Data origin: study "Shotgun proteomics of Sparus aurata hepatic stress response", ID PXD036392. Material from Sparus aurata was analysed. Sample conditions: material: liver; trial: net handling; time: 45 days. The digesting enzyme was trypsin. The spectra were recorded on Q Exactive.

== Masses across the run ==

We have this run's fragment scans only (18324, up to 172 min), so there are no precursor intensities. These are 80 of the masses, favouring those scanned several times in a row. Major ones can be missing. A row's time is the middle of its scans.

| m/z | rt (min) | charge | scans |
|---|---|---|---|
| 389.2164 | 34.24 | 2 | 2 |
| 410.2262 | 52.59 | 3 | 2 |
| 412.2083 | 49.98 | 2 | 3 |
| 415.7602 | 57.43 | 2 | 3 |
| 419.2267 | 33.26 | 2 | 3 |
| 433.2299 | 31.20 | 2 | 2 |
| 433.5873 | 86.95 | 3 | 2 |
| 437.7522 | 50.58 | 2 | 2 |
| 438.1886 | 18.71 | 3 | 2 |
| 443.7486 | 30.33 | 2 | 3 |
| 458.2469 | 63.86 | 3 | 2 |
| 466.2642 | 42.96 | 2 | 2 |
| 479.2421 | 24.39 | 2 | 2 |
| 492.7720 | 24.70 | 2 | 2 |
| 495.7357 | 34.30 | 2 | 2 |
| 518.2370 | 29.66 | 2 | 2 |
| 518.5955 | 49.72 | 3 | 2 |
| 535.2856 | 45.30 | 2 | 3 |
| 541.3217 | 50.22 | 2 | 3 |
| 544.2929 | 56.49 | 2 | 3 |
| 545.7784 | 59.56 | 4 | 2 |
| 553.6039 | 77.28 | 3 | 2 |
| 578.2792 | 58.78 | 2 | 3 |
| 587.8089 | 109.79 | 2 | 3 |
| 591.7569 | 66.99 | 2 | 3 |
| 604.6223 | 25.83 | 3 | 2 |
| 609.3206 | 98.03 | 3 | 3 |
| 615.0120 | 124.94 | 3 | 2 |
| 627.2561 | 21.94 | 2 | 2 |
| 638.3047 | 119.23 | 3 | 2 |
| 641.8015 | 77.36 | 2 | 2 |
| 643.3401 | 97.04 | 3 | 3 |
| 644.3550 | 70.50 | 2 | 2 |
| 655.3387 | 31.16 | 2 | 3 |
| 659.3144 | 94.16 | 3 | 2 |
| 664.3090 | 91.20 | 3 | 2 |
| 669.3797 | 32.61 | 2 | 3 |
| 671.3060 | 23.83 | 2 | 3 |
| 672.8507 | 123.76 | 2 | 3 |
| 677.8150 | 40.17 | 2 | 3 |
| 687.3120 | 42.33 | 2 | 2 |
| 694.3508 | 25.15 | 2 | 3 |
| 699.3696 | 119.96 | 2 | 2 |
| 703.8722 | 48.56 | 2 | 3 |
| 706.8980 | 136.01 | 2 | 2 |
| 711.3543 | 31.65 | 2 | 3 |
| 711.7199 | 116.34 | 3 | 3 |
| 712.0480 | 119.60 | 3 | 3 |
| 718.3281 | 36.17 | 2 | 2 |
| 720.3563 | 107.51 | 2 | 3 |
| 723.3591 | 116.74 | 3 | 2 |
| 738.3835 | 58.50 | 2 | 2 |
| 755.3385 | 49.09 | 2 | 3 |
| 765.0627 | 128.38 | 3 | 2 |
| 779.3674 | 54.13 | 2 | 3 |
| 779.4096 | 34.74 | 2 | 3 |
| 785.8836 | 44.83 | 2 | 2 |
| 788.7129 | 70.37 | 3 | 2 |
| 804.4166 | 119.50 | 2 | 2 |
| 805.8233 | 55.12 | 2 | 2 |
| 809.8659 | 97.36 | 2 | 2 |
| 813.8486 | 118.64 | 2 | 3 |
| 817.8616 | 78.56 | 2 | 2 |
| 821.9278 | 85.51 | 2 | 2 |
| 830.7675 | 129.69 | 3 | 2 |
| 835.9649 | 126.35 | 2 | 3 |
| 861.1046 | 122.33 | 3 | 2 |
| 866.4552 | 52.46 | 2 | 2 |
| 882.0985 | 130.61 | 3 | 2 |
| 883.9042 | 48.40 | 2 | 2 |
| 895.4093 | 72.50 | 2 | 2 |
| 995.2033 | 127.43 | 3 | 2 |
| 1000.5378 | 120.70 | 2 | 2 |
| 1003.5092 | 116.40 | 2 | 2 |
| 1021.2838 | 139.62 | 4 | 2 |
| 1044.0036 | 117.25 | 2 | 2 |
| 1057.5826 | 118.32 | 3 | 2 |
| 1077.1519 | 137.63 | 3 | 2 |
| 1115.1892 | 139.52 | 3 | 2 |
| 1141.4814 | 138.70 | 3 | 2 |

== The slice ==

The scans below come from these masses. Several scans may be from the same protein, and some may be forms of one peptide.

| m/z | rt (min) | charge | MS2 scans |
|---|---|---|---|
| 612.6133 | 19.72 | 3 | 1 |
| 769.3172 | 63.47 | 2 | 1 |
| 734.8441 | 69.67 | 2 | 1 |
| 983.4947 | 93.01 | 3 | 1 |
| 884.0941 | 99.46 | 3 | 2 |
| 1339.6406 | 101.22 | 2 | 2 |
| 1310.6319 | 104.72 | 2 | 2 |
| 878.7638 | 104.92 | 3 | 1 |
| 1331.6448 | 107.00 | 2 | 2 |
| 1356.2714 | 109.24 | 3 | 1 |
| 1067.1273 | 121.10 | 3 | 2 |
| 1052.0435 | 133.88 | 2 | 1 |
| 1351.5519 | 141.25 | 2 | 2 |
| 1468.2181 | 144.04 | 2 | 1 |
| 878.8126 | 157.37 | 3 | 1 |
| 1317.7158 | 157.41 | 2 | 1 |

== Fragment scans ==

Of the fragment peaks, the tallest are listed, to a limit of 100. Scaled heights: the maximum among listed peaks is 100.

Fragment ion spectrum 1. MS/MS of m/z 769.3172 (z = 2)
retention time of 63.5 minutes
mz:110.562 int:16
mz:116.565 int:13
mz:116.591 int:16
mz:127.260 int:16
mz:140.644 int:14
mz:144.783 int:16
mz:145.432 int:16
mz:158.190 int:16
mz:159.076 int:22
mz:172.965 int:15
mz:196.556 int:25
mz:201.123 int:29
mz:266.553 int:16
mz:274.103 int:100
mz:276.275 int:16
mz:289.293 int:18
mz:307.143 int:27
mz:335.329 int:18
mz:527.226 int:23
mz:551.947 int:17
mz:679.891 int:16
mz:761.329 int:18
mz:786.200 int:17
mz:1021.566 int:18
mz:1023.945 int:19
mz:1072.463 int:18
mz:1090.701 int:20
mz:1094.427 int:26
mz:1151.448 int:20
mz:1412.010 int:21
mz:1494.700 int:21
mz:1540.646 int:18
Labelled peaks:
m/z 307.143: y2
m/z 527.226: y4
m/z 761.329: y6
m/z 1094.427: y9
m/z 1151.448: y10
m/z 159.076: b2
m/z 274.103: b3
ID: TGDIGSMDAYGYC(cam)K
Posterior probability: 99%

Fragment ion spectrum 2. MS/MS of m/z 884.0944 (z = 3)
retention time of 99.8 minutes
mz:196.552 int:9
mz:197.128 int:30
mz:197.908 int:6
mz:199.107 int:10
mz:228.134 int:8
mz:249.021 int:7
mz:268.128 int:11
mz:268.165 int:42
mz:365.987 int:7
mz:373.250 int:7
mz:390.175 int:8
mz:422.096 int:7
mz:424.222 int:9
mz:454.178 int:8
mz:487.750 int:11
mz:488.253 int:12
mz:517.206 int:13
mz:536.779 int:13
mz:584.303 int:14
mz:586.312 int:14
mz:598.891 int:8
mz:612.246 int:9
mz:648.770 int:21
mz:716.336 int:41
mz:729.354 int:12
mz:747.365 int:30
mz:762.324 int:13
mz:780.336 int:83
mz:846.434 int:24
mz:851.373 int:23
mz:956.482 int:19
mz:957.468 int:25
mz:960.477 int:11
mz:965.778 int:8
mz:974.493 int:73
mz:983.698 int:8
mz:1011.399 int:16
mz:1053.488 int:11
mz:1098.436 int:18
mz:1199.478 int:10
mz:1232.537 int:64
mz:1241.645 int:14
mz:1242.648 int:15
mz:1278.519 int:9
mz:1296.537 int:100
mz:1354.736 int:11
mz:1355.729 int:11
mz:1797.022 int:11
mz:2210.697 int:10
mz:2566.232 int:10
Labelled peaks:
m/z 454.178: y3
m/z 612.246: y5
m/z 780.336: y7
m/z 851.373: y8
m/z 1011.399: y9
m/z 1098.436: y10
m/z 1199.478: y11
m/z 1296.537: y12
m/z 648.770: y12^2
m/z 584.303: b6
m/z 747.365: b7
m/z 846.434: b8
m/z 974.493: b9
m/z 1241.645: b12
m/z 1354.736: b13
m/z 716.336: y7-64
m/z 762.324: y7-18
m/z 1232.537: y12-64
m/z 1278.519: y12-18
m/z 729.354: b7-18
m/z 956.482: b9-18
m/z 957.468: b9-17
m/z 197.128: int(PV)
m/z 199.107: int(PT)
m/z 228.134: int(LN)
m/z 268.165: int(PVA)
m/z 488.253: int(YVQP)
m/z 517.206: int(PTSC(cam)A)
m/z 1242.648: b12+i
m/z 1355.729: b13+i
ID: PATLNSYVQPVALPTSC(cam)APAGTM(ox)C(cam)K
Posterior probability: 99%

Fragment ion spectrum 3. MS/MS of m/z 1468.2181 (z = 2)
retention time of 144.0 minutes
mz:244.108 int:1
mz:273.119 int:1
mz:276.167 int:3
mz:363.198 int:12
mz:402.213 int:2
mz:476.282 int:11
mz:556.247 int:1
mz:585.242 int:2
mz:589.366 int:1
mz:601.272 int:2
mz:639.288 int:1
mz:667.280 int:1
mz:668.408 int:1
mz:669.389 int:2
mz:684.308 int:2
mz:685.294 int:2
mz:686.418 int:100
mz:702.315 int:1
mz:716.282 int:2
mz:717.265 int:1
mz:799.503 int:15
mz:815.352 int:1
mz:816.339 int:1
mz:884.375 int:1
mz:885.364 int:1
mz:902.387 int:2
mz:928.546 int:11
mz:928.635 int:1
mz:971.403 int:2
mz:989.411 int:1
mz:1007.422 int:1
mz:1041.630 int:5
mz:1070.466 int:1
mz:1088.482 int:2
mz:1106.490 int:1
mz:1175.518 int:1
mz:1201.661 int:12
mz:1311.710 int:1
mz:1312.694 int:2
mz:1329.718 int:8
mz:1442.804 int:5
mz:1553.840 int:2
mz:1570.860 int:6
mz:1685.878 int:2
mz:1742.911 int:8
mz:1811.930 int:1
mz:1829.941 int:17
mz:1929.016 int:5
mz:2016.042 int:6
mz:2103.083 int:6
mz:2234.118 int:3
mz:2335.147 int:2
Labelled peaks:
m/z 276.167: y2
m/z 363.198: y3
m/z 476.282: y4
m/z 589.366: y5
m/z 686.418: y6
m/z 799.503: y7
m/z 928.546: y8
m/z 1041.630: y9
m/z 1201.661: y10
m/z 1329.718: y11
m/z 1442.804: y12
m/z 1570.860: y13
m/z 1685.878: y14
m/z 1742.911: y15
m/z 1829.941: y16
m/z 1929.016: y17
m/z 2016.042: y18
m/z 2103.083: y19
m/z 2234.118: y20
m/z 2335.147: y21
m/z 601.272: b6
m/z 702.315: b7
m/z 1007.422: b10
m/z 1106.490: b11
m/z 668.408: y6-18
m/z 669.389: y6-17
m/z 1311.710: y11-18
m/z 1312.694: y11-17
m/z 1553.840: y13-17
m/z 1811.930: y16-18
m/z 684.308: b7-18
m/z 685.294: b7-17
m/z 815.352: b8-18
m/z 816.339: b8-17
m/z 902.387: b9-18
m/z 989.411: b10-18
m/z 1088.482: b11-18
m/z 1175.518: b12-18
m/z 244.108: int(GW)
m/z 273.119: int(GNT)
ID: VSGWGNTMSSVSGDQLQC(cam)LEIPILSTR
Posterior probability: 99%

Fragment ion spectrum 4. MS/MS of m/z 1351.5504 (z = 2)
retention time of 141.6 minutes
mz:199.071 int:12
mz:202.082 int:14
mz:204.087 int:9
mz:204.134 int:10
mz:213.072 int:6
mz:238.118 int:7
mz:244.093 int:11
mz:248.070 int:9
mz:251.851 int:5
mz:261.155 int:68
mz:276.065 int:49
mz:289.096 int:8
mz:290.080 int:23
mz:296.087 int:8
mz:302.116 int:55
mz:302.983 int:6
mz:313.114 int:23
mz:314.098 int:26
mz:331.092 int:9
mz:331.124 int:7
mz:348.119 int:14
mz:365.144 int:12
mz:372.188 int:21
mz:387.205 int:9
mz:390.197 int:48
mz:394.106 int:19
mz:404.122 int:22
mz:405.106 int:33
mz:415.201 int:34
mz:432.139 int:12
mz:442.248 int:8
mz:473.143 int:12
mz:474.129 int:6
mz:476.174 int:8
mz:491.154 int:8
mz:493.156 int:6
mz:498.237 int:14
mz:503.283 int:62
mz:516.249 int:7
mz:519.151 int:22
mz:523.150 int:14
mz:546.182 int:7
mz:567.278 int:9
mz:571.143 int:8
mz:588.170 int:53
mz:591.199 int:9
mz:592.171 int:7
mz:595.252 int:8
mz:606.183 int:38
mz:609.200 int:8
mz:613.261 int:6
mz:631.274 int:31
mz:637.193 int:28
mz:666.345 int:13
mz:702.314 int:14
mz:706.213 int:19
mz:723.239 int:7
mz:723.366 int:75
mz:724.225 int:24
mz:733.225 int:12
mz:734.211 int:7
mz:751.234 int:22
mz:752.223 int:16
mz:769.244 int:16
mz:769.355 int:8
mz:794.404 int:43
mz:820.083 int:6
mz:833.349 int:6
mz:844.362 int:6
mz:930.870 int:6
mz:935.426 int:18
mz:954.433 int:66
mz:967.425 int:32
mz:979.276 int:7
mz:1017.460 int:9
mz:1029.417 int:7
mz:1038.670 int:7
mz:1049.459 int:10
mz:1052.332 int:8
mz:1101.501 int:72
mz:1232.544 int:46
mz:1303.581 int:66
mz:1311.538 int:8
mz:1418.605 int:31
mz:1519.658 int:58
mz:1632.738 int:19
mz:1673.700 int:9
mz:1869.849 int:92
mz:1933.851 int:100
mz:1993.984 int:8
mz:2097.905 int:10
Labelled peaks:
m/z 204.134: y2
m/z 261.155: y3
m/z 390.197: y4
m/z 503.283: y5
m/z 666.345: y6
m/z 723.366: y7
m/z 794.404: y8
m/z 954.433: y9
m/z 1101.501: y10
m/z 1232.544: y11
m/z 1303.581: y12
m/z 1418.605: y13
m/z 1519.658: y14
m/z 1632.738: y15
m/z 1933.851: y18
m/z 967.425: y18^2
m/z 276.065: b2
m/z 405.106: b3
m/z 519.151: b4
m/z 606.183: b5
m/z 769.244: b6
m/z 372.188: y4-18
m/z 1869.849: y18-64
m/z 935.426: y18-64^2
m/z 588.170: b5-18
m/z 751.234: b6-18
m/z 752.223: b6-17
m/z 248.070: a2
m/z 491.154: a4
m/z 202.082: int(NS)
m/z 244.093: int(EN)
m/z 289.096: int(C(cam)AG)
m/z 290.080: int(C(cam)E)
m/z 302.116: int(PGM(ox))
m/z 313.114: int(ENS-18)
m/z 331.124: int(ENS)
m/z 365.144: int(NSY)
m/z 404.122: int(C(cam)EN)
m/z 415.201: int(PGM(ox)I)
m/z 516.249: int(PGM(ox)IT)
m/z 631.274: int(PGM(ox)ITD)
ID: DC(cam)ENSYPGM(ox)ITDAMFC(cam)AGYLEGGK
Posterior probability: 98%

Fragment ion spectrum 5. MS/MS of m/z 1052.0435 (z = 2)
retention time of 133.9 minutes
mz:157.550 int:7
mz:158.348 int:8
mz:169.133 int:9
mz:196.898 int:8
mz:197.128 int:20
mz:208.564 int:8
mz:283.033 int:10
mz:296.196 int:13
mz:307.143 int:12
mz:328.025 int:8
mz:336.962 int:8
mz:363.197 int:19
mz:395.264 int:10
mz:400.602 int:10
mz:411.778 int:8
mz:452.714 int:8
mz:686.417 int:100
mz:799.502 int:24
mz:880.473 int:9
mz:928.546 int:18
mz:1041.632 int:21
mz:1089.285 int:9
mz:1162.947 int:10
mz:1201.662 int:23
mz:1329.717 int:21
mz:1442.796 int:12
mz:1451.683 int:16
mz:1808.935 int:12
Against scan 3, this peptide measures about 832.35 Da lighter. Shared peaks include that scan's y3, y6, y7, y8, y9, y10, y11 and y12.
Labelled peaks:
m/z 363.197: y3
m/z 686.417: y6
m/z 799.502: y7
m/z 928.546: y8
m/z 1041.632: y9
m/z 1201.662: y10
m/z 1329.717: y11
m/z 1442.796: y12
ID: SSVSGDQLQC(cam)LEIPILSTR
Posterior probability: 90%

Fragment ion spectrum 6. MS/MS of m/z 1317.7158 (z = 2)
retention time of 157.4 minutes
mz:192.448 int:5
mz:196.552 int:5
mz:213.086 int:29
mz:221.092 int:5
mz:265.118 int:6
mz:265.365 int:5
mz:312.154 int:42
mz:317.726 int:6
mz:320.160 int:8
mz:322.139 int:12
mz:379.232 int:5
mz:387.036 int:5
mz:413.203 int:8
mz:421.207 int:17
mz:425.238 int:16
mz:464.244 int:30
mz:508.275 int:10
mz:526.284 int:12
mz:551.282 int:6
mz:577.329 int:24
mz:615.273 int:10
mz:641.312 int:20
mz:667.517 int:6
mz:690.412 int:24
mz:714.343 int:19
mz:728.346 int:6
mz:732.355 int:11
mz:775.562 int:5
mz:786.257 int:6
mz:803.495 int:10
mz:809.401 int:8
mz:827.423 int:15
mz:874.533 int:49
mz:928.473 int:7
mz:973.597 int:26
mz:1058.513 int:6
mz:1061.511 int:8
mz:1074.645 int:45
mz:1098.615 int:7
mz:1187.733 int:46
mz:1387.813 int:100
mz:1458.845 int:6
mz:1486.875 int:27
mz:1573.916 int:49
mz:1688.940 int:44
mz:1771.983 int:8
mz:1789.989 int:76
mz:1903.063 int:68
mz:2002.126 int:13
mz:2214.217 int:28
Labelled peaks:
m/z 464.244: y4
m/z 577.329: y5
m/z 690.412: y6
m/z 803.495: y7
m/z 874.533: y8
m/z 973.597: y9
m/z 1074.645: y10
m/z 1187.733: y11
m/z 1387.813: y13
m/z 1486.875: y14
m/z 1573.916: y15
m/z 1688.940: y16
m/z 1789.989: y17
m/z 1903.063: y18
m/z 2002.126: y19
m/z 2214.217: y21
m/z 320.160: b3
m/z 421.207: b4
m/z 732.355: b7
m/z 1061.511: b10
m/z 1771.983: y17-18
m/z 1098.615: y21-18^2
m/z 615.273: b6-18
m/z 714.343: b7-18
m/z 827.423: b8-18
m/z 928.473: b9-18
m/z 213.086: int(PD)
m/z 221.092: int(GY)
m/z 265.118: int(YT)
m/z 312.154: int(PDV)
m/z 322.139: int(GYT)
m/z 413.203: int(TPDV)
m/z 425.238: int(PDVL)
m/z 526.284: int(PDVLT)
m/z 641.312: int(PDVLTD)
ID: VGYTPDVLTDSVAELTVALLLTTSR
Posterior probability: 99%

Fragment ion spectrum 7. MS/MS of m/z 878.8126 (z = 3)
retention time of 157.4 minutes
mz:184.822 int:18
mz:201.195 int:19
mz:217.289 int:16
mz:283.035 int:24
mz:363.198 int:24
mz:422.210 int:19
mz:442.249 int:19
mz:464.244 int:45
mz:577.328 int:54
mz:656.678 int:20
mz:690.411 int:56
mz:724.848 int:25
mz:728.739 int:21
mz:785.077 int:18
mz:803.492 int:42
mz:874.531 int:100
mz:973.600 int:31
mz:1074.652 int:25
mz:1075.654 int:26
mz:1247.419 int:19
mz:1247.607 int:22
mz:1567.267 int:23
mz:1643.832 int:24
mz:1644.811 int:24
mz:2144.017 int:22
Same neutral mass as scan 6, at another charge and at about the same time. The peaks in common include scan 6's y4, y5, y6, y7, y8, y9 and y10.
Labelled peaks:
m/z 363.198: y3
m/z 464.244: y4
m/z 577.328: y5
m/z 690.411: y6
m/z 803.492: y7
m/z 874.531: y8
m/z 973.600: y9
m/z 1074.652: y10
m/z 1247.607: b12
m/z 1075.654: y10+i
ID: VGYTPDVLTDSVAELTVALLLTTSR
Posterior probability: 90%

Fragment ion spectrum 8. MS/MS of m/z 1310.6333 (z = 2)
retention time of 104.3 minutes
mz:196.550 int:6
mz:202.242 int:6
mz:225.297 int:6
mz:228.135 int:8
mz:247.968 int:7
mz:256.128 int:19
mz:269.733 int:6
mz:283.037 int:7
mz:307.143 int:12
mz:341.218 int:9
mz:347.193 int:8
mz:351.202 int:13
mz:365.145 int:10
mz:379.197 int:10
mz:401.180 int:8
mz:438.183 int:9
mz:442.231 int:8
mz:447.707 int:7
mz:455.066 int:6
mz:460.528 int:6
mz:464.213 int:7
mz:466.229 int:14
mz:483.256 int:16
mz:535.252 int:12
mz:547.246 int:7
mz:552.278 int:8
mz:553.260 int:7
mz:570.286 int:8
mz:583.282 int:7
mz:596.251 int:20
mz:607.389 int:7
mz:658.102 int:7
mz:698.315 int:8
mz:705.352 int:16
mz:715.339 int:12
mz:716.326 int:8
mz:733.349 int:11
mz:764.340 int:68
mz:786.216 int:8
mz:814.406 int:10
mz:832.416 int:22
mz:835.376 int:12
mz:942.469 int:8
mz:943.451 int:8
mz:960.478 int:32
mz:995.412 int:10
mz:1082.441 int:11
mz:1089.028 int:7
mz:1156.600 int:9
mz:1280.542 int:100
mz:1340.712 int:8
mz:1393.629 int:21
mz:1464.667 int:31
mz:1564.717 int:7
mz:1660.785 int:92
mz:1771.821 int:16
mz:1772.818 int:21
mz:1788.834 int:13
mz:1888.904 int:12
Labelled peaks:
m/z 307.143: y2
m/z 438.183: y3
m/z 596.251: y5
m/z 764.340: y7
m/z 835.376: y8
m/z 995.412: y9
m/z 1082.441: y10
m/z 1280.542: y12
m/z 1393.629: y13
m/z 1464.667: y14
m/z 1660.785: y16
m/z 1788.834: y17
m/z 256.128: b3
m/z 483.256: b5
m/z 570.286: b6
m/z 733.349: b7
m/z 832.416: b8
m/z 960.478: b9
m/z 1156.600: b11
m/z 1340.712: b13
m/z 1771.821: y17-17
m/z 351.202: b4-18
m/z 466.229: b5-17
m/z 552.278: b6-18
m/z 553.260: b6-17
m/z 715.339: b7-18
m/z 716.326: b7-17
m/z 814.406: b8-18
m/z 942.469: b9-18
m/z 943.451: b9-17
m/z 228.135: a3
m/z 705.352: a7
m/z 365.145: int(NSY)
m/z 464.213: int(NSYV)
m/z 1772.818: y17-17+i
ID: PASLNSYVQPVALPTSC(cam)APAGTMC(cam)K
Posterior probability: 99%

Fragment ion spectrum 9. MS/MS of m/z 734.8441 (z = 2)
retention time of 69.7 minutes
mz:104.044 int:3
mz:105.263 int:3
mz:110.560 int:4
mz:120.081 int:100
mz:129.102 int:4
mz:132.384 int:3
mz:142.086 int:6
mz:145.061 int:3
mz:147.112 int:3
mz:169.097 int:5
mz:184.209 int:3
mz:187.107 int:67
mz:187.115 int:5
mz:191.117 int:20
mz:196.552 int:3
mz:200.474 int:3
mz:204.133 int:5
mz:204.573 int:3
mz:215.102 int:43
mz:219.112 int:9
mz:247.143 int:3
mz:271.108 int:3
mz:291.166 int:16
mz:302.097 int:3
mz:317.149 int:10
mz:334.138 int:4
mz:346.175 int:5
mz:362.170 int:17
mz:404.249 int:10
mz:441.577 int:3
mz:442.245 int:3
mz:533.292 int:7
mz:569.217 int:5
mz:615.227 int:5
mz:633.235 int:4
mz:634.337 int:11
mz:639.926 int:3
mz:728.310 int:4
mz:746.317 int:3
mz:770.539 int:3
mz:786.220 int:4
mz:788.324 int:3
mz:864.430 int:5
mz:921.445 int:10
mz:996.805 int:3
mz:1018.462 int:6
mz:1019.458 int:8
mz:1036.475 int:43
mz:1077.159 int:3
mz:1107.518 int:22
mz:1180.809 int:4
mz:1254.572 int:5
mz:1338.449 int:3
Labelled peaks:
m/z 147.112: y1
m/z 204.133: y2
m/z 291.166: y3
m/z 404.249: y4
m/z 533.292: y5
m/z 634.337: y6
m/z 864.430: y8
m/z 921.445: y9
m/z 1036.475: y10
m/z 1107.518: y11
m/z 1254.572: y12
m/z 215.102: b2
m/z 362.170: b3
m/z 129.102: y1-18
m/z 1018.462: y10-18
m/z 1019.458: y10-17
m/z 187.107: a2
m/z 145.061: int(SG)
m/z 191.117: int(FA-28)
m/z 219.112: int(FA)
m/z 247.143: int(VF)
m/z 302.097: int(N(deam)GE)
m/z 334.138: int(FAN(deam))
m/z 120.081: imm. F
ID: DVFAN(deam)GETTELSGK
Posterior probability: 99%

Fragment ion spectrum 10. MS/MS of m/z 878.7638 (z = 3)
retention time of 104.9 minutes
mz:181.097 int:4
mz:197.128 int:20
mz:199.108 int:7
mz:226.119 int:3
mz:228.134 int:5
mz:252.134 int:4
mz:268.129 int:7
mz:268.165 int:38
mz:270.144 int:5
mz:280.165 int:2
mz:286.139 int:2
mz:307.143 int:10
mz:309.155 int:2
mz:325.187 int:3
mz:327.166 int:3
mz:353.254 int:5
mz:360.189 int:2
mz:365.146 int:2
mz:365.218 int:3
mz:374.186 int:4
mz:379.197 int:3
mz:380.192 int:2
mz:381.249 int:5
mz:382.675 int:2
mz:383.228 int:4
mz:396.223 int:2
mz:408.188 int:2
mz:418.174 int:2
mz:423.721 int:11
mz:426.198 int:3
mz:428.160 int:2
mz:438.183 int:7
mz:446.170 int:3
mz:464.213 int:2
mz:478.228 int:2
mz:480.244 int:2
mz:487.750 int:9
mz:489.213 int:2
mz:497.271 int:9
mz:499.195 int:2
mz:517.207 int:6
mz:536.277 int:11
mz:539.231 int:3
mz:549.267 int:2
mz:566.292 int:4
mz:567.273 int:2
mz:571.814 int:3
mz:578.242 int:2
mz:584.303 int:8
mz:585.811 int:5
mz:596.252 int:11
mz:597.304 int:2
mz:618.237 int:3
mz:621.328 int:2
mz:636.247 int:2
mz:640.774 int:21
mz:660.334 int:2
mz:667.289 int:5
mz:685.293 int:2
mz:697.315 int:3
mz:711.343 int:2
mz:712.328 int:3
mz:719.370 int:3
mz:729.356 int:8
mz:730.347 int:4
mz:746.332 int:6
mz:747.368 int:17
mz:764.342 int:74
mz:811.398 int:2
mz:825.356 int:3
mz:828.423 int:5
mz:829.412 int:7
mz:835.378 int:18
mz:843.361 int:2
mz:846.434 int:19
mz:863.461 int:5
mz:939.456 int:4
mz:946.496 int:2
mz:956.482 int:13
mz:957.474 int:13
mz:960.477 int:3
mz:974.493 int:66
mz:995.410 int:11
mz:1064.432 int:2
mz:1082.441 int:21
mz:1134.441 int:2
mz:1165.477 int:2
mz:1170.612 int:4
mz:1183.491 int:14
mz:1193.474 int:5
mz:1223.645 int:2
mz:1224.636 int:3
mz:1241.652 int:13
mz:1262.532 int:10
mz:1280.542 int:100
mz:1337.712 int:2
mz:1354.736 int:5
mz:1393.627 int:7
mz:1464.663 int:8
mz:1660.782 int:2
Against scan 2, this peptide measures about 15.99 Da lighter. Shared peaks include scan 2's b6, b7, b8, b9, b12 and b13. Shifted by that mass: that scan's y3 to 438.183, y5 to 596.252, y7 to 764.342, y8 to 835.378, y9 to 995.410.
Labelled peaks:
m/z 307.143: y2
m/z 438.183: y3
m/z 539.231: y4
m/z 596.252: y5
m/z 667.289: y6
m/z 764.342: y7
m/z 382.675: y7^2
m/z 835.378: y8
m/z 995.410: y9
m/z 1082.441: y10
m/z 1183.491: y11
m/z 1280.542: y12
m/z 640.774: y12^2
m/z 1393.627: y13
m/z 697.315: y13^2
m/z 1464.663: y14
m/z 1660.782: y16
m/z 270.144: b3
m/z 383.228: b4
m/z 497.271: b5
m/z 584.303: b6
m/z 747.368: b7
m/z 846.434: b8
m/z 974.493: b9
m/z 1170.612: b11
m/z 1241.652: b12
m/z 1354.736: b13
m/z 578.242: y5-18
m/z 746.332: y7-18
m/z 1064.432: y10-18
m/z 1165.477: y11-18
m/z 1262.532: y12-18
m/z 252.134: b3-18
m/z 365.218: b4-18
m/z 480.244: b5-17
m/z 566.292: b6-18
m/z 567.273: b6-17
m/z 729.356: b7-18
m/z 730.347: b7-17
m/z 828.423: b8-18
m/z 829.412: b8-17
m/z 956.482: b9-18
m/z 957.474: b9-17
m/z 1223.645: b12-18
m/z 1337.712: b13-17
m/z 719.370: a7
m/z 946.496: a9
m/z 181.097: int(PT-18)
m/z 197.128: int(PV)
m/z 199.108: int(PT)
m/z 226.119: int(QP)
m/z 228.134: int(LN)
m/z 268.129: int(PTS-18)
m/z 268.165: int(PVA)
m/z 286.139: int(PTS)
m/z 325.187: int(VQP)
m/z 327.166: int(PAGT)
m/z 365.146: int(NSY)
m/z 381.249: int(PVAL)
m/z 396.223: int(QPVA)
m/z 446.170: int(PTSC(cam))
m/z 464.213: int(NSYV)
m/z 478.228: int(LNSY)
m/z 517.207: int(PTSC(cam)A)
m/z 618.237: int(PAGTMC(cam))
ID: PATLNSYVQPVALPTSC(cam)APAGTMC(cam)K
Posterior probability: 99%

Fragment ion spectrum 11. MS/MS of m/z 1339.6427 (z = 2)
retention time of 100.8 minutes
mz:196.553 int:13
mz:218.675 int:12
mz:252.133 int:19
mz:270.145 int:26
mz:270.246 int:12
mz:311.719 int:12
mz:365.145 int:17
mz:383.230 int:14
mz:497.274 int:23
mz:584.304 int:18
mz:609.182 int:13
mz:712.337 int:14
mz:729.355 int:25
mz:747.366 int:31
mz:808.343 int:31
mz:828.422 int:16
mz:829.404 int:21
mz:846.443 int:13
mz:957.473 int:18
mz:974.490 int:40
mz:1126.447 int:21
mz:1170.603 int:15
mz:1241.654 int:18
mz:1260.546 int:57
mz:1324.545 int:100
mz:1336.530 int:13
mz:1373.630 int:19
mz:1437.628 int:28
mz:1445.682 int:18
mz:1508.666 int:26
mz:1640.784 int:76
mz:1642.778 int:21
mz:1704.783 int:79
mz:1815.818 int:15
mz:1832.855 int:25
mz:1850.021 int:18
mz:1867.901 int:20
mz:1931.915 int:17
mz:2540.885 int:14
Labelled peaks:
m/z 808.343: y7
m/z 1126.447: y10
m/z 1324.545: y12
m/z 1437.628: y13
m/z 1508.666: y14
m/z 1704.783: y16
m/z 1832.855: y17
m/z 1931.915: y18
m/z 270.145: b3
m/z 383.230: b4
m/z 497.274: b5
m/z 584.304: b6
m/z 747.366: b7
m/z 846.443: b8
m/z 974.490: b9
m/z 1170.603: b11
m/z 1241.654: b12
m/z 1260.546: y12-64
m/z 1373.630: y13-64
m/z 1640.784: y16-64
m/z 1815.818: y17-17
m/z 252.133: b3-18
m/z 729.355: b7-18
m/z 828.422: b8-18
m/z 829.404: b8-17
m/z 957.473: b9-17
m/z 365.145: int(NSY)
ID: PATLNSYVQPVALPTSC(cam)APAGTM(ox)C(cam)R
Posterior probability: 70%
Runners-up: PATLNSYVQPVALPTSC(cam)AP(ox)AGTMC(cam)R (25%)
The site of the modification is ambiguous.

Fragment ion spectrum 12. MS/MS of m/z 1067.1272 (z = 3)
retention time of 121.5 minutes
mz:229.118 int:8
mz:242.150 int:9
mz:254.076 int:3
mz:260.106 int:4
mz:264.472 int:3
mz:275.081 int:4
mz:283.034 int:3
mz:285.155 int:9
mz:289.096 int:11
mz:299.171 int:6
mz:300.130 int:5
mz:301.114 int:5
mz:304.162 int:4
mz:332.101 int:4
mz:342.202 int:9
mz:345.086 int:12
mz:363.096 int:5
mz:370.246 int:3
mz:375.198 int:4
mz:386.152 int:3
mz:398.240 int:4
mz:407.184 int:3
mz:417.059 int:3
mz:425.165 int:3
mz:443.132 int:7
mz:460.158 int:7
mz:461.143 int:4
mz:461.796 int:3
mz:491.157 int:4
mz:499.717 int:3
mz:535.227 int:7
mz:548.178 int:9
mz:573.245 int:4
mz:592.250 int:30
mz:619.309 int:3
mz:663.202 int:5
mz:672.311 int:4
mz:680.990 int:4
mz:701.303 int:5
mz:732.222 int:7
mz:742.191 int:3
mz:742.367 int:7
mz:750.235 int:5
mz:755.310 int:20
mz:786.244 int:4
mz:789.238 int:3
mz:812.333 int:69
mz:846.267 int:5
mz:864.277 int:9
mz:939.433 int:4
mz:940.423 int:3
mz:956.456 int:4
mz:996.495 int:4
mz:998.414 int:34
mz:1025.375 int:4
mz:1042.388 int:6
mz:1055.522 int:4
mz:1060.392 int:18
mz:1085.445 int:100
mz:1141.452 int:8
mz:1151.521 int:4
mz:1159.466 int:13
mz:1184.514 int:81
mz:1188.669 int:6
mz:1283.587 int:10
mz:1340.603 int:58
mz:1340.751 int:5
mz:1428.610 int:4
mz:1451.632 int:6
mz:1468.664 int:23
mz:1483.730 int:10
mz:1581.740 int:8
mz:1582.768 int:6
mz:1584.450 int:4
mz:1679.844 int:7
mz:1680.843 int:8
Labelled peaks:
m/z 304.162: y2
m/z 375.198: y3
m/z 535.227: y4
m/z 592.250: y5
m/z 755.310: y6
m/z 812.333: y7
m/z 998.414: y8
m/z 1085.445: y9
m/z 1184.514: y10
m/z 1283.587: y11
m/z 1340.603: y12
m/z 1468.664: y13
m/z 1581.740: y14
m/z 363.096: b3
m/z 491.157: b4
m/z 548.178: b5
m/z 663.202: b6
m/z 750.235: b7
m/z 864.277: b9
m/z 1060.392: b11
m/z 1159.466: b12
m/z 1451.632: y13-17
m/z 345.086: b3-18
m/z 732.222: b7-18
m/z 789.238: b8-18
m/z 846.267: b9-18
m/z 1042.388: b11-18
m/z 1141.452: b12-18
m/z 242.150: int(QL)
m/z 260.106: int(VC(cam))
m/z 275.081: int(C(cam)N)
m/z 285.155: int(QGV)
m/z 289.096: int(C(cam)Q)
m/z 299.171: int(GQL)
m/z 300.130: int(NGQ)
m/z 301.114: int(QGD)
m/z 332.101: int(C(cam)NG)
m/z 398.240: int(LQGV)
m/z 460.158: int(C(cam)NGQ)
m/z 461.143: int(C(cam)QGD)
ID: DSC(cam)QGDSGGPVVC(cam)NGQLQGVVSWGYGC(cam)AER
Posterior probability: 99%

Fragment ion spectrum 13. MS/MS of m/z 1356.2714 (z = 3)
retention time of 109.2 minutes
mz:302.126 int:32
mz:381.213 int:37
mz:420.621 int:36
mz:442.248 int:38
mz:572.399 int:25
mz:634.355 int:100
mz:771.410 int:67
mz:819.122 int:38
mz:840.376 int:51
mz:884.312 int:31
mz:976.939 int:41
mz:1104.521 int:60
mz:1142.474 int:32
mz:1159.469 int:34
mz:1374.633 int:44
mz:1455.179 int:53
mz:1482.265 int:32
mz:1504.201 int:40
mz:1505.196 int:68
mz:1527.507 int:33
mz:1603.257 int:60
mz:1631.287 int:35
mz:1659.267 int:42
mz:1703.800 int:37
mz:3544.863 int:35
Labelled peaks:
m/z 381.213: y3
m/z 634.355: y6
m/z 771.410: y7
m/z 840.376: y15^2
m/z 976.939: y17^2
m/z 1104.521: y20^2
m/z 1374.633: y25^2
m/z 1504.201: y27^2
m/z 1659.267: y31^2
m/z 1159.469: b12
ID: DSC(cam)QGDSGGPVVC(cam)NGQLQGVVSWGYGC(cam)AERDHPGVYAK
Posterior probability: 90%

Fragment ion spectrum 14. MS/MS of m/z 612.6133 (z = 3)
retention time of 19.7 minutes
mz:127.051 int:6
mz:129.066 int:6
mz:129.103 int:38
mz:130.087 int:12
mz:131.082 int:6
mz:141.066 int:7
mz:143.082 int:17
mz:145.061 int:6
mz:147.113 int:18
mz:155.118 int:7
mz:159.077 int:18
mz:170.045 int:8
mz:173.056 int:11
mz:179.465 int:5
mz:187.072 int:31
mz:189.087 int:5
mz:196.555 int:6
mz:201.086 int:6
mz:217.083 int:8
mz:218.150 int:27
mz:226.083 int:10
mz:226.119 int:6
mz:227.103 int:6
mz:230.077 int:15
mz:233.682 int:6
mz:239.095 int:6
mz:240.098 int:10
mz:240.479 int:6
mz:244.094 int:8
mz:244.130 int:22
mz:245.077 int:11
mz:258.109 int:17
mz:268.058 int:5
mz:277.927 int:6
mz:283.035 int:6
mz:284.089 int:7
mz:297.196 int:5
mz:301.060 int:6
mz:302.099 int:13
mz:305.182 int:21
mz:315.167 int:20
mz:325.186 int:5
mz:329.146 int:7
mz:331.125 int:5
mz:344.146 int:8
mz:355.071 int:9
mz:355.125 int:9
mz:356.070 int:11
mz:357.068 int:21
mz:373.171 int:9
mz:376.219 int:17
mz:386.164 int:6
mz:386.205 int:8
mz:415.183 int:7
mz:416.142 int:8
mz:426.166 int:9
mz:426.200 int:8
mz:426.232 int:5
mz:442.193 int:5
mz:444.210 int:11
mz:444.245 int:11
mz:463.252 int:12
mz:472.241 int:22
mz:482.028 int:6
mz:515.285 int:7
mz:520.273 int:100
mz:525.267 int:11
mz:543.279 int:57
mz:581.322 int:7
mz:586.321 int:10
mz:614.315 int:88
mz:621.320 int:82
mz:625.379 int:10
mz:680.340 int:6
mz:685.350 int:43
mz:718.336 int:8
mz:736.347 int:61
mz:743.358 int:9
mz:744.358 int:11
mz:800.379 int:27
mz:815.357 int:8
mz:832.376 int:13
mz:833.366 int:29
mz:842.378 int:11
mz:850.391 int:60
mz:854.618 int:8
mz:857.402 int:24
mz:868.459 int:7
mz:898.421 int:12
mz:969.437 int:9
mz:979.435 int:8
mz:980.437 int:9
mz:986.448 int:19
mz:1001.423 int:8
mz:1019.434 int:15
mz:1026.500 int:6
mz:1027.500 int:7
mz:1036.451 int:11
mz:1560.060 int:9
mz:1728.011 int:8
Labelled peaks:
m/z 147.113: y1
m/z 218.150: y2
m/z 305.182: y3
m/z 376.219: y4
m/z 463.252: y5
m/z 520.273: y6
m/z 621.320: y7
m/z 736.347: y8
m/z 850.391: y9
m/z 979.435: y10
m/z 1036.451: y11
m/z 244.130: b2
m/z 373.171: b3
m/z 472.241: b4
m/z 543.279: b5
m/z 614.315: b6
m/z 685.350: b7
m/z 800.379: b8
m/z 857.402: b9
m/z 986.448: b10
m/z 129.103: y1-18
m/z 130.087: y1-17
m/z 718.336: y8-18
m/z 832.376: y9-18
m/z 833.366: y9-17
m/z 1019.434: y11-17
m/z 226.119: b2-18
m/z 227.103: b2-17
m/z 525.267: b5-18
m/z 444.245: a4
m/z 515.285: a5
m/z 586.321: a6
m/z 127.051: int(GS-18)
m/z 131.082: int(TG-28)
m/z 141.066: int(TG-18)
m/z 143.082: int(AA)
m/z 145.061: int(GS)
m/z 159.077: int(TG)
m/z 173.056: int(DG)
m/z 187.072: int(AD)
m/z 189.087: int(DT-28)
m/z 217.083: int(DT)
m/z 226.083: int(EN-18)
m/z 230.077: int(ND)
m/z 244.094: int(EN)
m/z 245.077: int(DE)
m/z 258.109: int(AAD)
m/z 284.089: int(DGE-18)
m/z 302.099: int(DGE)
m/z 329.146: int(AAAD)
m/z 331.125: int(NDT)
m/z 344.146: int(DEV)
m/z 415.183: int(DEVA)
m/z 416.142: int(DGEN)
m/z 980.437: y10+i
ID: KDEVAAADGENDTGSASAK
Posterior probability: 99%

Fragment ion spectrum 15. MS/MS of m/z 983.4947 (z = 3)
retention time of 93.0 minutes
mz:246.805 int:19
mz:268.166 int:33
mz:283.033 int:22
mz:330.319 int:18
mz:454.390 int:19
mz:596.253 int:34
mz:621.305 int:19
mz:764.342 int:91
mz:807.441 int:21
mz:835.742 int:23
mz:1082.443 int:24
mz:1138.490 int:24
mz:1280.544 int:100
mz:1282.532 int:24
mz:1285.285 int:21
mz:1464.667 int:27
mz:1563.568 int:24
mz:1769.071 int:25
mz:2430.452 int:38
Against scan 8, the neutral mass is about 328.21 Da heavier. Recurring here: that scan's y5, y7, y10, y12 and y14.
Labelled peaks:
m/z 596.253: y5
m/z 764.342: y7
m/z 1082.443: y10
m/z 1280.544: y12
m/z 1464.667: y14
m/z 268.166: int(PVA)
ID: LSKPASLNSYVQPVALPTSC(cam)APAGTMC(cam)K
Posterior probability: 60%
Runners-up: none of these (40%)

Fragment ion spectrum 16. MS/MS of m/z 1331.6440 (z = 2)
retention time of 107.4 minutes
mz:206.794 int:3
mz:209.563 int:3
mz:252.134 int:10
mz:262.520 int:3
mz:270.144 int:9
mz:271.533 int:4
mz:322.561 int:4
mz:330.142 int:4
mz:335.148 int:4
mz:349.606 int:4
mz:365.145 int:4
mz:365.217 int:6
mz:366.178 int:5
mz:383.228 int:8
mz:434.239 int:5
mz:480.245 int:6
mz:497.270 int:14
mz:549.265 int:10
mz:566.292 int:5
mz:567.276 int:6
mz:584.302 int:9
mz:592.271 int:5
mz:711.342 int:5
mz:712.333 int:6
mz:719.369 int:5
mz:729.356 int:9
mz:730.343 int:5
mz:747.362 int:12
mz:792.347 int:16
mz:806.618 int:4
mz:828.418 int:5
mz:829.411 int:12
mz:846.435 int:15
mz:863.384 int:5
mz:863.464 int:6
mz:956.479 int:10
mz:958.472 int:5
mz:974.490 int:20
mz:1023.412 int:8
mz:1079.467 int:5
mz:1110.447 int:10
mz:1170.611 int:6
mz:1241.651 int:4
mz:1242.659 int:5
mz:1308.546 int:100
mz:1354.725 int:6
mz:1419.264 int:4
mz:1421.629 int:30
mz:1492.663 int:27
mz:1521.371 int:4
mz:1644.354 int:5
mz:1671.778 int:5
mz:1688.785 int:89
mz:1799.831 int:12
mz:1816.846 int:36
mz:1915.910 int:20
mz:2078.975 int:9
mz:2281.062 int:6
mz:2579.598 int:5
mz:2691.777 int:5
Labelled peaks:
m/z 335.148: y2
m/z 792.347: y7
m/z 863.384: y8
m/z 1023.412: y9
m/z 1110.447: y10
m/z 1308.546: y12
m/z 1421.629: y13
m/z 1492.663: y14
m/z 1688.785: y16
m/z 1816.846: y17
m/z 1915.910: y18
m/z 2078.975: y19
m/z 270.144: b3
m/z 383.228: b4
m/z 497.270: b5
m/z 584.302: b6
m/z 747.362: b7
m/z 846.435: b8
m/z 974.490: b9
m/z 1170.611: b11
m/z 1241.651: b12
m/z 1354.725: b13
m/z 1799.831: y17-17
m/z 252.134: b3-18
m/z 365.217: b4-18
m/z 480.245: b5-17
m/z 566.292: b6-18
m/z 567.276: b6-17
m/z 729.356: b7-18
m/z 730.343: b7-17
m/z 828.418: b8-18
m/z 829.411: b8-17
m/z 956.479: b9-18
m/z 719.369: a7
m/z 365.145: int(NSY)
m/z 1242.659: b12+i
ID: PATLNSYVQPVALPTSC(cam)APAGTMC(cam)R
Posterior probability: 99%

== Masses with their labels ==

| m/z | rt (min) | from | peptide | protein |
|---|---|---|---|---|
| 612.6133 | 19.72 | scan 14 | KDEVAAADGENDTGSASAK | APEX1 |
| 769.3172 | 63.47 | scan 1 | TGDIGSMDAYGYC(cam)K | ACSF2 |
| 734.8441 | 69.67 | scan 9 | DVFAN(deam)GETTELSGK | DHRS1 |
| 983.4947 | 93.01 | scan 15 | LSKPASLNSYVQPVALPTSC(cam)APAGTMC(cam)K (uncertain) | a variant or close relative of trypsin (A0A671WLF8), if the peptide is right |
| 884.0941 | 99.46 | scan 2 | PATLNSYVQPVALPTSC(cam)APAGTM(ox)C(cam)K | a variant or close relative of trypsin (A0A671WLF8) |
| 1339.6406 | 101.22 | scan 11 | PATLNSYVQPVALPTSC(cam)APAGTM(ox)C(cam)R (site uncertain) | trypsin (A0A671WLF8) |
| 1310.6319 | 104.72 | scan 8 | PASLNSYVQPVALPTSC(cam)APAGTMC(cam)K | a variant or close relative of trypsin (A0A671WLF8) |
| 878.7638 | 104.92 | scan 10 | PATLNSYVQPVALPTSC(cam)APAGTMC(cam)K | a variant or close relative of trypsin (A0A671WLF8) |
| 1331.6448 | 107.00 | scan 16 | PATLNSYVQPVALPTSC(cam)APAGTMC(cam)R | trypsin (A0A671WLF8) |
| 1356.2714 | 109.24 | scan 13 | DSC(cam)QGDSGGPVVC(cam)NGQLQGVVSWGYGC(cam)AERDHPGVYAK | trypsin (A0A671WLF8) |
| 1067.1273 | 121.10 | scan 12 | DSC(cam)QGDSGGPVVC(cam)NGQLQGVVSWGYGC(cam)AER | trypsin (A0A671WLF8) |
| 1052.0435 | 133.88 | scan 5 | SSVSGDQLQC(cam)LEIPILSTR | trypsin (A0A671WLF8) |
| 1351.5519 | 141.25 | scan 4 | DC(cam)ENSYPGM(ox)ITDAMFC(cam)AGYLEGGK | trypsin (A0A671WLF8) |
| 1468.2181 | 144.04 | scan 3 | VSGWGNTMSSVSGDQLQC(cam)LEIPILSTR | trypsin (A0A671WLF8) |
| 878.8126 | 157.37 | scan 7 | VGYTPDVLTDSVAELTVALLLTTSR | grhprb |
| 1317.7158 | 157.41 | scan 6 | VGYTPDVLTDSVAELTVALLLTTSR | grhprb |

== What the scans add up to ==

- Scans 2, 3, 4, 5, 8, 10, 11, 12, 13 and 16: 8 peptides of trypsin (LOC115566653, A0A671WLF8) or of its close relatives. Scan 15 may belong here too.